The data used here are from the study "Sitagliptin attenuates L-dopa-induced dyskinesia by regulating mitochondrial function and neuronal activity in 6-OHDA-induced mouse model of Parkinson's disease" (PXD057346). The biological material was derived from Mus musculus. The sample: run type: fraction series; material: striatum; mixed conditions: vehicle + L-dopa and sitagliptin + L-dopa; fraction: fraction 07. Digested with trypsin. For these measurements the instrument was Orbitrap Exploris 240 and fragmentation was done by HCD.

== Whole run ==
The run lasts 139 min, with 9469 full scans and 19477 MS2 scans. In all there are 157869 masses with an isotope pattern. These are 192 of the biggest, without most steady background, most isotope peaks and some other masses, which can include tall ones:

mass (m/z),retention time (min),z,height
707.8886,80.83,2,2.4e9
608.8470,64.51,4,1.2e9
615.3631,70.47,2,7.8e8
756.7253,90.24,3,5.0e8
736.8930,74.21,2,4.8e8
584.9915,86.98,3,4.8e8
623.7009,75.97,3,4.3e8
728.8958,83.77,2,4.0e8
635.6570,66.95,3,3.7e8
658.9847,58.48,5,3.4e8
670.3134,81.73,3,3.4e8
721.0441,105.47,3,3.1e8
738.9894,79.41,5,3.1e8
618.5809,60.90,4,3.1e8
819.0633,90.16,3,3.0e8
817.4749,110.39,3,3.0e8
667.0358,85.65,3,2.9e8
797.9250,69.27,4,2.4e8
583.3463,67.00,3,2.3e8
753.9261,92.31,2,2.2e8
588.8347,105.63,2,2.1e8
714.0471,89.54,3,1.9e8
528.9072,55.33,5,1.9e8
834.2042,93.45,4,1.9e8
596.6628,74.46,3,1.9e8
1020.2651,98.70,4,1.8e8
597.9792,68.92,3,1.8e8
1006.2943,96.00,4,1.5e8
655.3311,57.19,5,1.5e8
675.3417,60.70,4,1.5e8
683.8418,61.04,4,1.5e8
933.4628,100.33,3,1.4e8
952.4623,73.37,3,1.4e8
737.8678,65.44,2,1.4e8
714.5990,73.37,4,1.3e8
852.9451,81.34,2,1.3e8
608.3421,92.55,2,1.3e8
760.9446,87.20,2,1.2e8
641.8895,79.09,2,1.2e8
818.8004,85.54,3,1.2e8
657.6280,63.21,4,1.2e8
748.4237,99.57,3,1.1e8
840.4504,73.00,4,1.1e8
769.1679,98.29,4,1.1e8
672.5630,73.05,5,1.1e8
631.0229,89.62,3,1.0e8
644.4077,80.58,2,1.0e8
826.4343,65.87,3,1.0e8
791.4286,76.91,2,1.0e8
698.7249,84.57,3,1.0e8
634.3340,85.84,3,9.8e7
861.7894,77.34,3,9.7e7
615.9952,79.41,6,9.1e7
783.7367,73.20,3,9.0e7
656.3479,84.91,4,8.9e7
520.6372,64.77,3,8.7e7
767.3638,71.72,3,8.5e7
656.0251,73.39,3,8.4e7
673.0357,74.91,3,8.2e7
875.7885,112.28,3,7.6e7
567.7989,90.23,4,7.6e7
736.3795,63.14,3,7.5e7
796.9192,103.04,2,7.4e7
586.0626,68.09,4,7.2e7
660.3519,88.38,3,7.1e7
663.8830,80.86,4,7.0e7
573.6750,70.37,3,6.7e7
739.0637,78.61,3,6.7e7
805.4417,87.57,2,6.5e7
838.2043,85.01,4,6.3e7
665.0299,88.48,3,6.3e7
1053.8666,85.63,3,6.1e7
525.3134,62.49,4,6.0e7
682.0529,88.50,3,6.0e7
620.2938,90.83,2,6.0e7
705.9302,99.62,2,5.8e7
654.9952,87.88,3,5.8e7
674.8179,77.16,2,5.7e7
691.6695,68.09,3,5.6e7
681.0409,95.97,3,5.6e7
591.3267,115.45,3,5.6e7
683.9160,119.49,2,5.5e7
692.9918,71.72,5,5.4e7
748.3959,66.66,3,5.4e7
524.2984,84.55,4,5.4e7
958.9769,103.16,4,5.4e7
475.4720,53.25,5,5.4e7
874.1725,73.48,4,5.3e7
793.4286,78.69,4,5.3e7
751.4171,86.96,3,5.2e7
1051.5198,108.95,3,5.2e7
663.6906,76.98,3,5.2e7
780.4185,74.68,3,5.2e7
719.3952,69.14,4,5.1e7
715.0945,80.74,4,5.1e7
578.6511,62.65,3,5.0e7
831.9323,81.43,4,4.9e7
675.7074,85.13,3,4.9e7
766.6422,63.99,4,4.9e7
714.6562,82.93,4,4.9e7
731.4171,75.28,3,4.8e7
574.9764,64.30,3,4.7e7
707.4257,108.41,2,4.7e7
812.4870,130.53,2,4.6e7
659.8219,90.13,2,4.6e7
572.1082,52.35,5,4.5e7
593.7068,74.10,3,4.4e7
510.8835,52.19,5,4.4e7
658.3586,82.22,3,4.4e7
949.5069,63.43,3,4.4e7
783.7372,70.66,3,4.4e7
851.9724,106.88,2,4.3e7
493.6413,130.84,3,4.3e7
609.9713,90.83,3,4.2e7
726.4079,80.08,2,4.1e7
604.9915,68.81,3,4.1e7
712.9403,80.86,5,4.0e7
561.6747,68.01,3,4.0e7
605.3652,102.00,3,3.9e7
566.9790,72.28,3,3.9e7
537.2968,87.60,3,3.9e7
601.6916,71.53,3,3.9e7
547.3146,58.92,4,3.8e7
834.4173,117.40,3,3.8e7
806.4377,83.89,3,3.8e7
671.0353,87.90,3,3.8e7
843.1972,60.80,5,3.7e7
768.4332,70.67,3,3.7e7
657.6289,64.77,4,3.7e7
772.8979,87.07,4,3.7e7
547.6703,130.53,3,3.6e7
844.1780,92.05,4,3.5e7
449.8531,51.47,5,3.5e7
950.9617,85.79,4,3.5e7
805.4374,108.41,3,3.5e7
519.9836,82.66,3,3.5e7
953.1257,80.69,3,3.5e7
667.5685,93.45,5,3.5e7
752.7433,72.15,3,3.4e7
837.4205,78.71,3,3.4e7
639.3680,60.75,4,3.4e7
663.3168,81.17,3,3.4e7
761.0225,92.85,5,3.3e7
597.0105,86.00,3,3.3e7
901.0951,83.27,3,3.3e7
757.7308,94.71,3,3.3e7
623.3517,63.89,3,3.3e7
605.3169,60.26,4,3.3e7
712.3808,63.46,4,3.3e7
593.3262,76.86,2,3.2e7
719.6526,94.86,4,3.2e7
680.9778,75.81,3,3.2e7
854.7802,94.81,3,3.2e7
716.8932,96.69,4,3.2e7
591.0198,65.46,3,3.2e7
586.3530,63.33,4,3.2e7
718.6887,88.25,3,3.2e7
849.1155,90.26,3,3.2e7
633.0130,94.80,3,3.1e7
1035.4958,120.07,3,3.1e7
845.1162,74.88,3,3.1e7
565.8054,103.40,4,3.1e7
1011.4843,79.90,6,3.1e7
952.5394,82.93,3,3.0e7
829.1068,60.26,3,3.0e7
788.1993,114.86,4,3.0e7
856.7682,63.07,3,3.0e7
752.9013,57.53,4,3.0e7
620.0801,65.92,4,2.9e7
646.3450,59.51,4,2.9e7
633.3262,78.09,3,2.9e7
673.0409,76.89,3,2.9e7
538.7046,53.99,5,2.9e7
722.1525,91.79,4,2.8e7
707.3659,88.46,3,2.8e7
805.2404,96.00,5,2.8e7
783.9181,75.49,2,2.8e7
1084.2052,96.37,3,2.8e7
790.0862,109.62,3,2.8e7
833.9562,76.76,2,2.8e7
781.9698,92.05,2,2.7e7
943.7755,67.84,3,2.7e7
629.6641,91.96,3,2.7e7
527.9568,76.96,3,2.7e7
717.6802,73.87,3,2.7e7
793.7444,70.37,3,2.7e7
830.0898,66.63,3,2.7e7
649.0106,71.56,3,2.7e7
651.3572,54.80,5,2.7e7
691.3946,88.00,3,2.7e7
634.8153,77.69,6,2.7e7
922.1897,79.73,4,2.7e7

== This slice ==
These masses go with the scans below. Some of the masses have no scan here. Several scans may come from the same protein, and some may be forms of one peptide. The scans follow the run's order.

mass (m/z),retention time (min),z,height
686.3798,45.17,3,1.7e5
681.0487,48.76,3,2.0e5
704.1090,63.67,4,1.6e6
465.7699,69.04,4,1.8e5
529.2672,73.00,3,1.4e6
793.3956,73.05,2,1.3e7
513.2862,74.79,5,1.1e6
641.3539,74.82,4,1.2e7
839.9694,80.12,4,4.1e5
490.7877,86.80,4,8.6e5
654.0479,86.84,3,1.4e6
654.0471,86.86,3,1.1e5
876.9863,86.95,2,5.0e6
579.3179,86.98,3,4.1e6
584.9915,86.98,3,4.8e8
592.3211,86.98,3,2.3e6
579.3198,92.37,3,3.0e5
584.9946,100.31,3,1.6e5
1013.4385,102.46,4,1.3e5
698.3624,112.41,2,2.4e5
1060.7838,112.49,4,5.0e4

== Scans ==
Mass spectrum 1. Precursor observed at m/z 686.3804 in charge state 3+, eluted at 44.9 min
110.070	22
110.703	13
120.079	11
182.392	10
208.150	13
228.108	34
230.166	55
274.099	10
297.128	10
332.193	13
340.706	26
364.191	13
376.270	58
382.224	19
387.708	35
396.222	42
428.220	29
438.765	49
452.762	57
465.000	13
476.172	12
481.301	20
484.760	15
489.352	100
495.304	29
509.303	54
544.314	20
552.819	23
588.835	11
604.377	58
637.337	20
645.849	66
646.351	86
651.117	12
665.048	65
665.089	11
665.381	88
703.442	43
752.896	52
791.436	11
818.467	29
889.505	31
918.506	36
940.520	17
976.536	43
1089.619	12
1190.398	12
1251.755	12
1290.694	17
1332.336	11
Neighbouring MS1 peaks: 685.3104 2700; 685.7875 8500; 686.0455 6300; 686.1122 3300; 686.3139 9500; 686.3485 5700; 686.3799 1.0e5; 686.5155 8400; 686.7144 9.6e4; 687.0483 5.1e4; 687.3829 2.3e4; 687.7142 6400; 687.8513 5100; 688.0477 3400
Possible peptides:
1) [+229.1629]-M[+15.9949]RGHQLLSADVDIK[+229.1629]	0.99
Peak identities:
ion	m/z
imm H	110.070
tag ion	230.166
internal SAD	274.099
b4^2	364.191
y1	376.270
b5^2	428.220
b6^2	484.760
y2	489.352
y3	604.377
p-CH4SO^3	665.048
p-CH4SO^3 isotope	665.381
y4	703.442
b5-CH4SO	791.436
y5	818.467
y6	889.505
y7	976.536
y8	1089.619
b10-CH4SO	1290.694

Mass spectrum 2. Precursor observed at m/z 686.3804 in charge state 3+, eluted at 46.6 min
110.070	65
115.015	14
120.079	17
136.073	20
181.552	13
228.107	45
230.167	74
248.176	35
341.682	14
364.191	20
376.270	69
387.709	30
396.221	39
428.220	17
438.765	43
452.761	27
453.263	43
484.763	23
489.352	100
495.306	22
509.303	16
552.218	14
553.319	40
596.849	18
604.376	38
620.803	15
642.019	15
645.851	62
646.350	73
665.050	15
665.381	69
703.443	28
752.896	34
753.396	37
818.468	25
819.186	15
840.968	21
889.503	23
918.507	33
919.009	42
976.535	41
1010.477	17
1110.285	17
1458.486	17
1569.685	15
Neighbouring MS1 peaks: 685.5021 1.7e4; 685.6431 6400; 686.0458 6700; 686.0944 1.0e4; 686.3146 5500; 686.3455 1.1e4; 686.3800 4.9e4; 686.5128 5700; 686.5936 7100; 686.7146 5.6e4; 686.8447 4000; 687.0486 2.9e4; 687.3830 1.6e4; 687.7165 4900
The same precursor as scan 1, but 2 min later. The peaks in common include that scan's b6^2, y1, y2, y3, y4, y5, y6 and y7.
Possible peptides:
1) [+229.1629]-M[+15.9949]RGHQLLSADVDIK[+229.1629]	0.99
Peak identities:
ion	m/z
imm H	110.070
tag ion	230.167
b4^2	364.191
y1	376.270
b5^2	428.220
b6^2	484.763
y2	489.352
y3	604.376
p-CH4SO^3	665.050
y4	703.443
y5	818.468
y13^2	840.968
y6	889.503
y7	976.535

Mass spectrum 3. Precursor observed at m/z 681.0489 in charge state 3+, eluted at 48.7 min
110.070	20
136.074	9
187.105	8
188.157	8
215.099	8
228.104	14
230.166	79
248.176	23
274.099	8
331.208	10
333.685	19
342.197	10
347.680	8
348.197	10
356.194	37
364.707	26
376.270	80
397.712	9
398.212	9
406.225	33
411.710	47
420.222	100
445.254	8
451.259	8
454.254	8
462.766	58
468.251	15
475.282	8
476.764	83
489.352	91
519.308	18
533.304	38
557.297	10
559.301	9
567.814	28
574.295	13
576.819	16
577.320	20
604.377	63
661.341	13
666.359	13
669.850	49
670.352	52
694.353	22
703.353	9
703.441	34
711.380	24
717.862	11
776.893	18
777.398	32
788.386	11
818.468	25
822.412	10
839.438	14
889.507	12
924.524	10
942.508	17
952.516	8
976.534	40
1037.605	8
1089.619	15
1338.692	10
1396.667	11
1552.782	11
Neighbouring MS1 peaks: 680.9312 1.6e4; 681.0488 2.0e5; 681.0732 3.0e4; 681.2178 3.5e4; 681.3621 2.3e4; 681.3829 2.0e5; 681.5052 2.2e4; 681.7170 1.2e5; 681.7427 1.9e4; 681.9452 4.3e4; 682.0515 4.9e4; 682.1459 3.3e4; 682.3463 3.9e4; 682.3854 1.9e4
Against scan 1, the neutral mass is about 15.99 Da lighter. Recurring here: scan 1's y1, y2, y3, y4, y5, y6, y7 and y8. Moved by the same mass, divided by the ion's charge: scan 1's b4^2 to 356.194, b5^2 to 420.222, b6^2 to 476.764.
Possible peptides:
1) [+229.1629]-MRGHQLLSADVDIK[+229.1629]	0.99
Peak identities:
ion	m/z
imm H	110.070
internal DV-CO	187.105
internal DV	215.099
tag ion	230.166
internal SAD	274.099
b4-NH3^2	347.680
b4^2	356.194
y1	376.270
b5-NH3^2	411.710
b5^2	420.222
y6^2	445.254
b6-NH3^2	468.251
b6^2	476.764
y2	489.352
b7^2	533.304
b3-NH3	557.297
b8-H2O^2	567.814
b8^2	576.819
b8^2 isotope	577.320
y3	604.377
b10-NH3^2	661.341
b10^2	669.850
b10^2 isotope	670.352
b4-NH3	694.353
y4	703.441
b4	711.380
b12^2	776.893
b12^2 isotope	777.398
y5	818.468
b5-NH3	822.412
b5	839.438
y6	889.507
a6	924.524
b6	952.516
y7	976.534
y8	1089.619
b10	1338.692
b12	1552.782

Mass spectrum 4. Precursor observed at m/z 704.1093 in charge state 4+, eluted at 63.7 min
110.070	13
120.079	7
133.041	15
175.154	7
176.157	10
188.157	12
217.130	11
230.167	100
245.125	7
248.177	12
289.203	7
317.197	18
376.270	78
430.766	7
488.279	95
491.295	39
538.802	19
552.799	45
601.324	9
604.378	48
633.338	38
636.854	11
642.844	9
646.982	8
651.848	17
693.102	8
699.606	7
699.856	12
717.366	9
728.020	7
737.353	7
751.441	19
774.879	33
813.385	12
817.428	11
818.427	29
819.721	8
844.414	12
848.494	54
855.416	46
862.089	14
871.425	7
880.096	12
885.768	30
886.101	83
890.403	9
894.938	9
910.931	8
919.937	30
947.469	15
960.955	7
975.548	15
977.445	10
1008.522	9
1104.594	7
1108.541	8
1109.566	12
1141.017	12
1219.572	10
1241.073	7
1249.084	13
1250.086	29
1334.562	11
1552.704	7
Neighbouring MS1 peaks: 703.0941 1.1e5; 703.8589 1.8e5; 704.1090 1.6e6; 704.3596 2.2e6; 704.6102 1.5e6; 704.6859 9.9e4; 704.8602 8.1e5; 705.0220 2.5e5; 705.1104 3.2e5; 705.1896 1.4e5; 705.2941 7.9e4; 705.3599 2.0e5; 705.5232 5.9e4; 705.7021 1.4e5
Possible peptides:
1) [+229.1629]-SWK[+229.1629]DEPTMDRTC[+57.0215]PFLDK[+229.1629]	0.99
Peak identities:
ion	m/z
imm F	120.079
imm C(cam)	133.041
internal PF-CO	217.130
tag ion	230.167
internal PF	245.125
a1	289.203
b1	317.197
y1	376.270
b3^2	430.766
b4^2	488.279
y2	491.295
b5^2	552.799
b6^2	601.324
y3	604.378
y8^2	633.338
b7-H2O^2	642.844
b7^2	651.848
p-H2O^4	699.606
p-NH3^4	699.856
b8^2	717.366
b14^3	737.353
y4	751.441
b9^2	774.879
b16^3	813.385
b10-NH3^2	844.414
y5	848.494
y12^2	855.416
b11-NH3^2	894.938
y13-H2O^2	910.931
y13^2	919.937
b4	975.548
y14^2	977.445
y6	1008.522
b5	1104.594
y7	1109.566
b16^2	1219.572

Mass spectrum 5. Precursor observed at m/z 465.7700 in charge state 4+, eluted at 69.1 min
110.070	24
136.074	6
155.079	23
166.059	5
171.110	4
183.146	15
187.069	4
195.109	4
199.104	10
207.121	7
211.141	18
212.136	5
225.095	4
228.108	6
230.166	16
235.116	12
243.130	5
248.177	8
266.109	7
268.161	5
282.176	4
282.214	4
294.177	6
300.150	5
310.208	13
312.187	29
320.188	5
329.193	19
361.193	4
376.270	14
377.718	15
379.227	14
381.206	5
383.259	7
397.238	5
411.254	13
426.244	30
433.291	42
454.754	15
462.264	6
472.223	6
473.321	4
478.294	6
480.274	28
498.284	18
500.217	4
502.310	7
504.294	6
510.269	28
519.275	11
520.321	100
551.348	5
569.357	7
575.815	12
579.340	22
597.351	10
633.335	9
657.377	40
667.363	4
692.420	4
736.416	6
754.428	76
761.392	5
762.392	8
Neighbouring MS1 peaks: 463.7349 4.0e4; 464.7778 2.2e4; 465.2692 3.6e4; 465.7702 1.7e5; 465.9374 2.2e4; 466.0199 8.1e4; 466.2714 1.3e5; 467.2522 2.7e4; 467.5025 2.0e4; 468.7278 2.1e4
Possible peptides:
1) TPLVSVLLEGPPHSGK[+229.1629]	0.98
Peak identities:
ion	m/z
imm H	110.070
internal GP	155.079
a2	171.110
internal PL-CO	183.146
internal EG	187.069
internal PP	195.109
b2	199.104
internal PH-CO	207.121
internal PL	211.141
internal HS	225.095
tag ion	230.166
internal PH	235.116
internal LE	243.130
b3-H2O	294.177
internal LEG	300.150
internal PLV	310.208
b3	312.187
y4-H2O^2	320.188
y4^2	329.193
y1	376.270
y5^2	377.718
a4	383.259
internal PLVS	397.238
b4	411.254
y6^2	426.244
y2	433.291
y7^2	454.754
b5-H2O	480.274
b5	498.284
y3-H2O	502.310
y8-H2O^2	510.269
y8^2	519.275
y3	520.321
a6	569.357
y9^2	575.815
b6-H2O	579.340
b6	597.351
y4	657.377
b7-H2O	692.420
y5-H2O	736.416
y5	754.428

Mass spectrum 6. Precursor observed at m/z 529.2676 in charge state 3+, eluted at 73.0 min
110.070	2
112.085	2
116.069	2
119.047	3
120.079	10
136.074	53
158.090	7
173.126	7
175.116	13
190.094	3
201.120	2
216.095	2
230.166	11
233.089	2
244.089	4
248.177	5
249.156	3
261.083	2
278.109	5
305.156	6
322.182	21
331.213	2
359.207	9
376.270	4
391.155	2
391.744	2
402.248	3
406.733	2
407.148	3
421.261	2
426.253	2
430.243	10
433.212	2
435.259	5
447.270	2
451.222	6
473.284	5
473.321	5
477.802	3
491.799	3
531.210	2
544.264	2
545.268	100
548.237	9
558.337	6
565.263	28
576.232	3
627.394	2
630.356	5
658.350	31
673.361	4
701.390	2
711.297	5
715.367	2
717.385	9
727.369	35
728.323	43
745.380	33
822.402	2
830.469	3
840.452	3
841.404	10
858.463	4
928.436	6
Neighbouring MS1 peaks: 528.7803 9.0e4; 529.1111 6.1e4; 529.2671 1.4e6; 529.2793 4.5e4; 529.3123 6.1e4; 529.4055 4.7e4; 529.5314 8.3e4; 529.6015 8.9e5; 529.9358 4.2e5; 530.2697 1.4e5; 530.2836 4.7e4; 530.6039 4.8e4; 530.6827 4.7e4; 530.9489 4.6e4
Possible peptides:
1) [+229.1629]-EADLSLYNEFR	0.99
Peak identities:
ion	m/z
imm R-NH3	112.085
imm F	120.079
imm Y	136.074
y1-NH3	158.090
internal LS-CO	173.126
y1	175.116
internal LS	201.120
internal NE-CO	216.095
tag ion	230.166
internal NE	244.089
internal YN	278.109
y2-NH3	305.156
y2	322.182
a1	331.213
b1	359.207
internal NEF	391.155
a2	402.248
internal YNE	407.148
b2	430.243
y3-H2O	433.212
y3	451.222
b3	545.268
y4-NH3	548.237
y4	565.263
a4	630.356
b4	658.350
y5-NH3	711.297
a5	717.385
b5-H2O	727.369
y5	728.323
b5	745.380
a6	830.469
b6-H2O	840.452
y6	841.404
b6	858.463
y7	928.436

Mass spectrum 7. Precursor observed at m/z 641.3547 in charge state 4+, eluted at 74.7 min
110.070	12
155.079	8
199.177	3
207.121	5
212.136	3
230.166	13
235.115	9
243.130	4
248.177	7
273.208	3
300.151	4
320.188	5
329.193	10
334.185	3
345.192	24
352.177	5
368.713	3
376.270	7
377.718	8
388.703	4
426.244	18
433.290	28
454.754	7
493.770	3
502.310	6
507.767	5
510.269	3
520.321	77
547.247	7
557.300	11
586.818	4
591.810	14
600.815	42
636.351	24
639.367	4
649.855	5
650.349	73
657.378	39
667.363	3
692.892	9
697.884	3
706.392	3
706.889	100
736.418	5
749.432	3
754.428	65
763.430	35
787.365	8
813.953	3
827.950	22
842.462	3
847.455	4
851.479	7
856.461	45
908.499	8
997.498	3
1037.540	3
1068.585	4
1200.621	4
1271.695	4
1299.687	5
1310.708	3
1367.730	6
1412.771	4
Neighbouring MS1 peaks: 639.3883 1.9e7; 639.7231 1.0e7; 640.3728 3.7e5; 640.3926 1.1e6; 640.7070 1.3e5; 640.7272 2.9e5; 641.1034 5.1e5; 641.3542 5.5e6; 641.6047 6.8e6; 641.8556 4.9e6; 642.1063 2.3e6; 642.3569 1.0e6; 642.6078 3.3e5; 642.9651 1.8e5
Compared with scan 5, the neutral mass is about 702.34 Da heavier. Shared peaks include scan 5's y2, y3, y4, y4^2, y5, y5^2, y6^2 and y7^2. Shifted by that mass: that scan's b5 to 1200.621 (b9 here), b6 to 1299.687 (b10 here).
Possible peptides:
1) [+229.1629]-N[+0.9840]SDRTPLVSVLLEGPPHSGK[+229.1629]	0.99
Peak identities:
ion	m/z
imm H	110.070
internal GP	155.079
internal PH-CO	207.121
tag ion	230.166
internal PH	235.115
internal LE	243.130
internal LEG	300.151
y4-H2O^2	320.188
y4^2	329.193
b1	345.192
b4^2	352.177
y5-H2O^2	368.713
y1	376.270
y5^2	377.718
y6^2	426.244
y2	433.290
y7^2	454.754
y3-H2O	502.310
b7^2	507.767
y8-H2O^2	510.269
y3	520.321
b3	547.247
b8^2	557.300
b9-H2O^2	591.810
b9^2	600.815
y4-H2O	639.367
b10^2	650.349
y4	657.378
b11-H2O^2	697.884
b11^2	706.889
y5-H2O	736.418
y5	754.428
b12^2	763.430
b5-NH3	787.365
b13^2	827.950
b14-H2O^2	847.455
y6	851.479
b14^2	856.461
y7	908.499
b7-NH3	997.498
y8	1037.540
b9	1200.621
a10	1271.695
b10	1299.687
b11	1412.771

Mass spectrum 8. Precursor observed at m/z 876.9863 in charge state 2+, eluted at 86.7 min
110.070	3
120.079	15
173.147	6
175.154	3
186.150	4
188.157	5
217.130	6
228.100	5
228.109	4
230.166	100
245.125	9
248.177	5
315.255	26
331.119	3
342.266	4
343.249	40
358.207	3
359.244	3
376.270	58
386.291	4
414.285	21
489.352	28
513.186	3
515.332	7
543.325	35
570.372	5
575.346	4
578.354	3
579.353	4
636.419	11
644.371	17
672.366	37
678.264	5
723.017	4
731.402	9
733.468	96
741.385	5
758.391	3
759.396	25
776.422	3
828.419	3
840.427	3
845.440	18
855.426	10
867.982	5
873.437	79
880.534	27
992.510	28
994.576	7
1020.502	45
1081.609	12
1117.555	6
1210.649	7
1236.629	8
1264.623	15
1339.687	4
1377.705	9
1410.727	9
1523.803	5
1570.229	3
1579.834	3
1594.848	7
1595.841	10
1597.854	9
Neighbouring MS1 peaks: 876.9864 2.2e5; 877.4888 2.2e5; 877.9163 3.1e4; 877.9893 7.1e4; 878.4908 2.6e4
Possible peptides:
1) [+229.1629]-IAEESNFPFIK[+229.1629]	0.99
Peak identities:
ion	m/z
imm F	120.079
internal FP-CO	217.130
tag ion	230.166
internal FP	245.125
a1	315.255
internal ESN	331.119
b1	343.249
internal PFI	358.207
y1-NH3	359.244
y1	376.270
a2	386.291
b2	414.285
y2	489.352
a3	515.332
b3	543.325
y3	636.419
a4	644.371
b4	672.366
a5	731.402
y4	733.468
b5-H2O	741.385
b5	759.396
a6	845.440
b6-H2O	855.426
p-H2O^2	867.982
b6	873.437
y5	880.534
a7	992.510
y6	994.576
b7	1020.502
y7	1081.609
b8	1117.555
y8	1210.649
a9	1236.629
b9	1264.623
y9	1339.687
b10	1377.705
y10	1410.727

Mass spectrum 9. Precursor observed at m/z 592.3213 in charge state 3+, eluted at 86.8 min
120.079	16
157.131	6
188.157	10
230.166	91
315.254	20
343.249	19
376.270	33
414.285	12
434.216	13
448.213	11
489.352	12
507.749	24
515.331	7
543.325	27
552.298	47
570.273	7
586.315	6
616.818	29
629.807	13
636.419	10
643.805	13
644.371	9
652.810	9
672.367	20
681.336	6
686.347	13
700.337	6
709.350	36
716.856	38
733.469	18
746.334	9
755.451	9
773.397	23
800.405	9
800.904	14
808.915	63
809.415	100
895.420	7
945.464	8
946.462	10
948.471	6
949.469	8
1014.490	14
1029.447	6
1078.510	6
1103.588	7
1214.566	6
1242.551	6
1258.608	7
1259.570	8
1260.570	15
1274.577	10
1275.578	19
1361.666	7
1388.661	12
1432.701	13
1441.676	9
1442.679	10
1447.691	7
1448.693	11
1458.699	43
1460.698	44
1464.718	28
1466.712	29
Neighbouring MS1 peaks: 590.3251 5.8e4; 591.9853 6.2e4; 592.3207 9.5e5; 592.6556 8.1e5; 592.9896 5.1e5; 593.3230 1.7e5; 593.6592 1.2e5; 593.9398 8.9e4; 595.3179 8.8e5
Possible peptides: none found

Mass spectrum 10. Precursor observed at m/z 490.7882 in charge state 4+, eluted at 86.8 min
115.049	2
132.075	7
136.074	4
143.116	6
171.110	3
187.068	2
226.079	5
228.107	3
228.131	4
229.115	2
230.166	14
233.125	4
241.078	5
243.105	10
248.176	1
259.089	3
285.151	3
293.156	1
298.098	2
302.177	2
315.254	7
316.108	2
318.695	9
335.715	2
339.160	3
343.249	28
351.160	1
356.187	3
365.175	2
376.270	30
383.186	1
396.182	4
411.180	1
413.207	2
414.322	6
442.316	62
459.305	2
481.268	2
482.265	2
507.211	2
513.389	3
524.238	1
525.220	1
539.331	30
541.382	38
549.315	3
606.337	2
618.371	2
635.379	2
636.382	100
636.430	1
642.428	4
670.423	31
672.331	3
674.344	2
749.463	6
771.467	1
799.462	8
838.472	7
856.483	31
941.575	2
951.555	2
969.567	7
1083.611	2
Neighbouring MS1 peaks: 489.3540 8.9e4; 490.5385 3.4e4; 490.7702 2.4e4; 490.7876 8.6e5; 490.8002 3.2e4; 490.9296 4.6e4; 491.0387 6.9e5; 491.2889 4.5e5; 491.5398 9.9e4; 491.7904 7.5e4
Possible peptides:
1) [+229.1629]-LVVEEGLNQLPYK[+229.1629]	0.99
Peak identities:
ion	m/z
imm Y	136.074
internal GL-CO	143.116
internal GL	171.110
internal EG	187.068
internal LN	228.131
internal VE	229.115
tag ion	230.166
internal EE-H2O	241.078
internal NQ	243.105
internal EE	259.089
internal GLN	285.151
internal EEG-H2O	298.098
a1	315.254
internal EEG	316.108
y3^2	318.695
b1	343.249
internal LNQ	356.187
y1	376.270
internal GLNQ	413.207
a2	414.322
b2	442.316
a3	513.389
y2	539.331
b3	541.382
y3-H2O	618.371
y3	636.382
a4	642.428
b4	670.423
y4	749.463
a5	771.467
b5	799.462
b6-H2O	838.472
b6	856.483
a7	941.575
b7-H2O	951.555
b7	969.567
b8	1083.611

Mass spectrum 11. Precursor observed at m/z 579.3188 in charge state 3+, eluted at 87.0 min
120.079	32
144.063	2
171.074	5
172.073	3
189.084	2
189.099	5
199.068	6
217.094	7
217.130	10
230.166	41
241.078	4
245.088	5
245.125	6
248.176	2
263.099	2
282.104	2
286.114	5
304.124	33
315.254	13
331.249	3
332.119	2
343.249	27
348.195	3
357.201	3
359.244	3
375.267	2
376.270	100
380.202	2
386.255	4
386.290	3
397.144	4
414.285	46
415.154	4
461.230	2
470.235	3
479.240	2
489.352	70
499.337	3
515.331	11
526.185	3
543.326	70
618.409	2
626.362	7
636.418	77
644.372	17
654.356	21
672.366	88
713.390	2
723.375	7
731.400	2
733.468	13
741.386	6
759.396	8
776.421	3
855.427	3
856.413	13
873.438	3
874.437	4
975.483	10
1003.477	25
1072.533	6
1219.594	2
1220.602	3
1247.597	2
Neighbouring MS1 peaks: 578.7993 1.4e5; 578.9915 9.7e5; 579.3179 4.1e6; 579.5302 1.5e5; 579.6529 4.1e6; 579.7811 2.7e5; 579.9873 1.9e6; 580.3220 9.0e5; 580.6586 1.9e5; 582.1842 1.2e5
Against scan 8, the neutral mass is about 17.02 Da lighter. Recurring here: that scan's b2, b3, b4, b5, y1, y2, y3 and y4. Moved by the same mass: that scan's b6 to 856.413, b7 to 1003.477, b9 to 1247.597.
Possible peptides:
1) [+229.1629]-IAEESN[-17.0265]FPFIK[+229.1629]	0.50
Peak identities:
ion	m/z
imm F	120.079
internal N[-17.0265]F-CO	217.094
internal FP-CO	217.130
tag ion	230.166
internal N[-17.0265]F	245.088
internal FP	245.125
a1	315.254
internal SN[-17.0265]F	332.119
b1	343.249
y1-NH3	359.244
y1	376.270
a2	386.290
b2	414.285
y2	489.352
a3	515.331
b3	543.326
y3-H2O	618.409
y3	636.418
a4	644.372
b4-H2O	654.356
b4	672.366
a5	731.400
y4	733.468
b5-H2O	741.386
b5	759.396
b6	856.413
a7	975.483
b7	1003.477
a9	1219.594
a9 isotope	1220.602
b9	1247.597

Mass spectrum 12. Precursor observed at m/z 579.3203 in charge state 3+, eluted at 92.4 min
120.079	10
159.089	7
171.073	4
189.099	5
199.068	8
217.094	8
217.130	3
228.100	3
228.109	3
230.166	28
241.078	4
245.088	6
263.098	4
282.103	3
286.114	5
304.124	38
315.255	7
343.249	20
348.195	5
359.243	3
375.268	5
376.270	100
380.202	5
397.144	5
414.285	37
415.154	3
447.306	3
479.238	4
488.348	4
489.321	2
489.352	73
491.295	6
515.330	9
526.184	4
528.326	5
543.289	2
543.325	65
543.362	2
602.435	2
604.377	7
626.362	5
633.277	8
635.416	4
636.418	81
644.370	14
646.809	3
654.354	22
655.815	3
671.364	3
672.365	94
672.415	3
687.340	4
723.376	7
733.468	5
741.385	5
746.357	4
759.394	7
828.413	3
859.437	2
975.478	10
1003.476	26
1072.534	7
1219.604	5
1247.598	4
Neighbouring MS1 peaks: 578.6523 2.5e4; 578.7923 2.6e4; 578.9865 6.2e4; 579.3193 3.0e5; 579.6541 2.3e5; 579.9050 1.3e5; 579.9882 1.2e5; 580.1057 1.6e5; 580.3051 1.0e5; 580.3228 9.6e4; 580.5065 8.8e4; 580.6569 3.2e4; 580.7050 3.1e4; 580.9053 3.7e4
Relative to scan 8, this peptide measures about 17.02 Da lighter. Shared peaks include that scan's b2, b3, b4, b5, y1, y2, y3 and y4. Moved by the same mass: scan 8's b7 to 1003.476, b9 to 1247.598.
Possible peptides:
1) [+229.1629]-IAEESN[-17.0265]FPFIK[+229.1629]	0.75
Peak identities:
ion	m/z
imm F	120.079
internal N[-17.0265]F-CO	217.094
tag ion	230.166
internal N[-17.0265]F	245.088
a1	315.255
b1	343.249
y1-NH3	359.243
y1	376.270
b2	414.285
y2	489.352
a3	515.330
b3	543.325
y3	636.418
a4	644.370
b4-H2O	654.354
b4	672.365
y4	733.468
b5-H2O	741.385
b5	759.394
a7	975.478
b7	1003.476
a9	1219.604
b9	1247.598

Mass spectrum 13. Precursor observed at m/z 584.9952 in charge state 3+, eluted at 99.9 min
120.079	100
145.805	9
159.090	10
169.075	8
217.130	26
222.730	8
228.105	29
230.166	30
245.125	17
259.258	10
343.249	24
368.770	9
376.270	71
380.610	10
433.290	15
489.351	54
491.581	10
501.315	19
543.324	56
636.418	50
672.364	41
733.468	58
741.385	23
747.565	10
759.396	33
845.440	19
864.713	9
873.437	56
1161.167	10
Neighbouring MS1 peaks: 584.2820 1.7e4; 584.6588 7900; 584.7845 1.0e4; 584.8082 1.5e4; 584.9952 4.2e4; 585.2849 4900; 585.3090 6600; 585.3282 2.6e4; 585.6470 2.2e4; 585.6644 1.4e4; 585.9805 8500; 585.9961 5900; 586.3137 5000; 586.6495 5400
Same neutral mass as scan 8, in a different charge state, but 13 min later. Recurring here: that scan's b3, b4, b5, b6, y1, y2, y3 and y4.
Possible peptides:
1) [+229.1629]-IAEESNFPFIK[+229.1629]	0.99
Peak identities:
ion	m/z
imm F	120.079
internal FP-CO	217.130
tag ion	230.166
internal FP	245.125
b1	343.249
y1	376.270
y2	489.351
b3	543.324
y3	636.418
b4	672.364
y4	733.468
b5-H2O	741.385
b5	759.396
a6	845.440
b6	873.437

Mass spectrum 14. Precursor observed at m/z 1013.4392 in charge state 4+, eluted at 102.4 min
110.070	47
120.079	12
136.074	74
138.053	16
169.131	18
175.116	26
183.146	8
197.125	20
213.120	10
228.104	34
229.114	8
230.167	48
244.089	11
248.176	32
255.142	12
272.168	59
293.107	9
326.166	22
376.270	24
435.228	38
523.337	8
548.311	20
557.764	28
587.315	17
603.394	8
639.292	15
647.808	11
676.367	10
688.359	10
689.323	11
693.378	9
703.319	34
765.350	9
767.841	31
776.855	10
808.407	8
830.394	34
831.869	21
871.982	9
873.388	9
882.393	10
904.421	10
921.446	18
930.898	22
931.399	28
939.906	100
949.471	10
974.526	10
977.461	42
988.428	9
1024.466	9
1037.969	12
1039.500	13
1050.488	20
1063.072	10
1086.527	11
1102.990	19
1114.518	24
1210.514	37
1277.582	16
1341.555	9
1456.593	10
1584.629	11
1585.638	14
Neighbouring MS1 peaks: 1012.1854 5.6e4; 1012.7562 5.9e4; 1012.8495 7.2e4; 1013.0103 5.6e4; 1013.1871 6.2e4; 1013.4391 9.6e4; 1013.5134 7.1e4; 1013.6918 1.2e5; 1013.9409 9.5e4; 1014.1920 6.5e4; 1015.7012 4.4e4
Possible peptides:
1) [+229.1629]-IEDNEFHYQEQTDPVEYVENMC[+57.0215]ENMQLYPR as its M+1 isotope	0.95
Peak identities:
ion	m/z
imm H	110.070
imm F	120.079
imm Y	136.074
internal PV-CO	169.131
y1	175.116
internal PV	197.125
internal VE	229.114
tag ion	230.167
internal NE	244.089
y2-NH3	255.142
y2	272.168
internal EY	293.107
internal PVE	326.166
y3	435.228
y4	548.311
b7^2	557.764
b3	587.315
b8^2	639.292
y5	676.367
b9^2	703.319
b10^2	767.841
b5	830.394
b11^2	831.869
b12-H2O^2	873.388
b12^2	882.393
y7-NH3	904.421
y7	921.446
b13-H2O^2	930.898
b13-NH3^2	931.399
b13^2	939.906
a6	949.471
b6	977.461
b14^2	988.428
b15^2	1037.969
y8	1050.488
a7	1086.527
b7	1114.518
y9	1210.514
b8	1277.582
y10	1341.555
y12	1584.629
y12 isotope	1585.638

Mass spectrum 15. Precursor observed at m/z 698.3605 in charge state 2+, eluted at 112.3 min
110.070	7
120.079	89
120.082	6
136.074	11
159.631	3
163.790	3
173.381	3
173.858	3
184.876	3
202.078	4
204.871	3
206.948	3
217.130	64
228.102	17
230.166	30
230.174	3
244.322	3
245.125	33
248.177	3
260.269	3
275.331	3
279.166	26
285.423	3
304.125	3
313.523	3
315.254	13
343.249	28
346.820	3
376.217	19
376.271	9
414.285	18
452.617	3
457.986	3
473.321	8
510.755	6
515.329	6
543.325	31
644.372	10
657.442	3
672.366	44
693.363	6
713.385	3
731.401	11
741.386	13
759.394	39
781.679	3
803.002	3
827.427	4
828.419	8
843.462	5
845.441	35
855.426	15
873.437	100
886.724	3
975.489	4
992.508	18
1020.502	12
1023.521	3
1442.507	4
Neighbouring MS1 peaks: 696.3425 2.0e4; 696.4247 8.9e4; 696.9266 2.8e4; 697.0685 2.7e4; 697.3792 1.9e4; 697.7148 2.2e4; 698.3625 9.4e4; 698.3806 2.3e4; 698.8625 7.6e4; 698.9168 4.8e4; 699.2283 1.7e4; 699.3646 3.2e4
Against scan 8, the neutral mass is about 357.25 Da lighter. The peaks in common include scan 8's b1, b2, b3, b4, b5, b6 and b7. Moved by the same mass: scan 8's y3 to 279.166 (y2 here), y4 to 376.217 (y3 here).
Possible peptides:
1) [+229.1629]-IAEESNFPFI	0.99
Peak identities:
ion	m/z
imm F	120.079
internal SN	202.078
internal FP-CO	217.130
tag ion	230.166
internal FP	245.125
y2	279.166
a1	315.254
b1	343.249
y3	376.217
b2	414.285
a3	515.329
b3	543.325
a4	644.372
b4	672.366
a5	731.401
b5-H2O	741.386
b5	759.394
a6	845.441
b6-H2O	855.426
b6	873.437
a7	992.508
b7	1020.502

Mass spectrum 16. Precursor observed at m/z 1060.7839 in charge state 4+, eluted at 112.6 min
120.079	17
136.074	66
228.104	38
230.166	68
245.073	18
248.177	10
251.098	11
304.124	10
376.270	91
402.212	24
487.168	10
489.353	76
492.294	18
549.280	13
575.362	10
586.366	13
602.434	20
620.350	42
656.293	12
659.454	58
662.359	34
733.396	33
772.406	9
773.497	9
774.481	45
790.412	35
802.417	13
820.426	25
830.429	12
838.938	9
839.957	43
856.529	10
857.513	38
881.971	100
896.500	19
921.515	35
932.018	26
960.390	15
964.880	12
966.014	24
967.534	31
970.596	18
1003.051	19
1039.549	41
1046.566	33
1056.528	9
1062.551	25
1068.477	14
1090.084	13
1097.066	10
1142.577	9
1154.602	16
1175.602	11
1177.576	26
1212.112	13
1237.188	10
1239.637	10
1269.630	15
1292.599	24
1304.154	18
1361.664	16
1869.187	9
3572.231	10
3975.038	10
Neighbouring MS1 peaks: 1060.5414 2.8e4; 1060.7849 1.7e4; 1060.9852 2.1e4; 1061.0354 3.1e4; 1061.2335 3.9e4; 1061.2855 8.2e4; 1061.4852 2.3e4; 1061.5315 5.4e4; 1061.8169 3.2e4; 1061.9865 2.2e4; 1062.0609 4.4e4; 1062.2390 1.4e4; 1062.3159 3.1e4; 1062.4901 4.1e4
Possible peptides:
1) [+229.1629]-GDFLASLEN[+0.9840]DIK[+229.1629]PAFGTNQEDYASYIM[+15.9949]N[+0.9840]GIIK[+229.1629]	0.98
Peak identities:
ion	m/z
imm F	120.079
imm Y	136.074
tag ion	230.166
internal EN[+0.9840]	245.073
internal SY	251.098
y1	376.270
b2	402.212
internal NQED	487.168
y2	489.353
b3	549.280
internal DIK[+229.1629]	586.366
y3	602.434
y4	659.454
b4	662.359
b5	733.396
y5	774.481
b6-H2O	802.417
b6	820.426
y6-CH4SO	857.513
b12^2	881.971
y6	921.515
b14^2	966.014
y7-CH4SO	970.596
b15^2	1039.549
p-NH3^4	1056.528
b8	1062.551
b18^2	1175.602
b9	1177.576
b19^2	1239.637
b10	1292.599
b20^2	1304.154
b21^2	1361.664

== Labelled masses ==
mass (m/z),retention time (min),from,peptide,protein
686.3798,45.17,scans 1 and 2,[+229.1629]-M[+15.9949]RGHQLLSADVDIK[+229.1629],Nsf
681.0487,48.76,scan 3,[+229.1629]-MRGHQLLSADVDIK[+229.1629],Nsf
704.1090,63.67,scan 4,[+229.1629]-SWK[+229.1629]DEPTMDRTC[+57.0215]PFLDK[+229.1629],Rab3ip
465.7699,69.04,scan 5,TPLVSVLLEGPPHSGK[+229.1629],Nsf
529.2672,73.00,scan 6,[+229.1629]-EADLSLYNEFR,Rab3ip
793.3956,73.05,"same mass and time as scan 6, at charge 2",[+229.1629]-EADLSLYNEFR,Rab3ip
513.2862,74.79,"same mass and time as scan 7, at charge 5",[+229.1629]-N[+0.9840]SDRTPLVSVLLEGPPHSGK[+229.1629],Nsf
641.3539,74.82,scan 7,[+229.1629]-N[+0.9840]SDRTPLVSVLLEGPPHSGK[+229.1629],Nsf
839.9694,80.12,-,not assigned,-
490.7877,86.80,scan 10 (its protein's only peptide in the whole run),[+229.1629]-LVVEEGLNQLPYK[+229.1629],Uprt (rests on one peptide)
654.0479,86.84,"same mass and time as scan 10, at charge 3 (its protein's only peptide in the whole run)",[+229.1629]-LVVEEGLNQLPYK[+229.1629],Uprt (rests on one peptide)
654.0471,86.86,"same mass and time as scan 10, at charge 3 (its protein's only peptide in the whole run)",[+229.1629]-LVVEEGLNQLPYK[+229.1629],Uprt (rests on one peptide)
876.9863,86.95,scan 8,[+229.1629]-IAEESNFPFIK[+229.1629],Nsf
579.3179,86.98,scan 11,[+229.1629]-IAEESN[-17.0265]FPFIK[+229.1629] (uncertain),"Nsf, if the peptide is right"
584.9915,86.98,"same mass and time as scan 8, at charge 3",[+229.1629]-IAEESNFPFIK[+229.1629],Nsf
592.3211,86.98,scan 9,not assigned,-
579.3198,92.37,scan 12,[+229.1629]-IAEESN[-17.0265]FPFIK[+229.1629] (uncertain),"Nsf, if the peptide is right"
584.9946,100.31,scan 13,[+229.1629]-IAEESNFPFIK[+229.1629],Nsf
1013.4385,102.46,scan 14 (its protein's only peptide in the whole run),[+229.1629]-IEDNEFHYQEQTDPVEYVENMC[+57.0215]ENMQLYPR as its M+1 isotope,Nrdc (rests on one peptide)
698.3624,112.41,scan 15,[+229.1629]-IAEESNFPFI,Nsf
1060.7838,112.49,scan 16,[+229.1629]-GDFLASLEN[+0.9840]DIK[+229.1629]PAFGTNQEDYASYIM[+15.9949]N[+0.9840]GIIK[+229.1629],Nsf

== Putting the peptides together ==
- Scans 1, 2, 3, 5, 7, 8, 13, 15 and 16: 6 peptides of Vesicle-fusing ATPase (Nsf, P46460). These scans cover residues 414-427, 478-509, 530-549 and 556-566 of its 744 residues. Scans 11 and 12 may belong here too.
- Scans 4 and 6: 2 peptides of RAB3A interacting protein (Rab3ip, A0A1W2P7K6). These scans cover residues 296-323 of its 460 residues.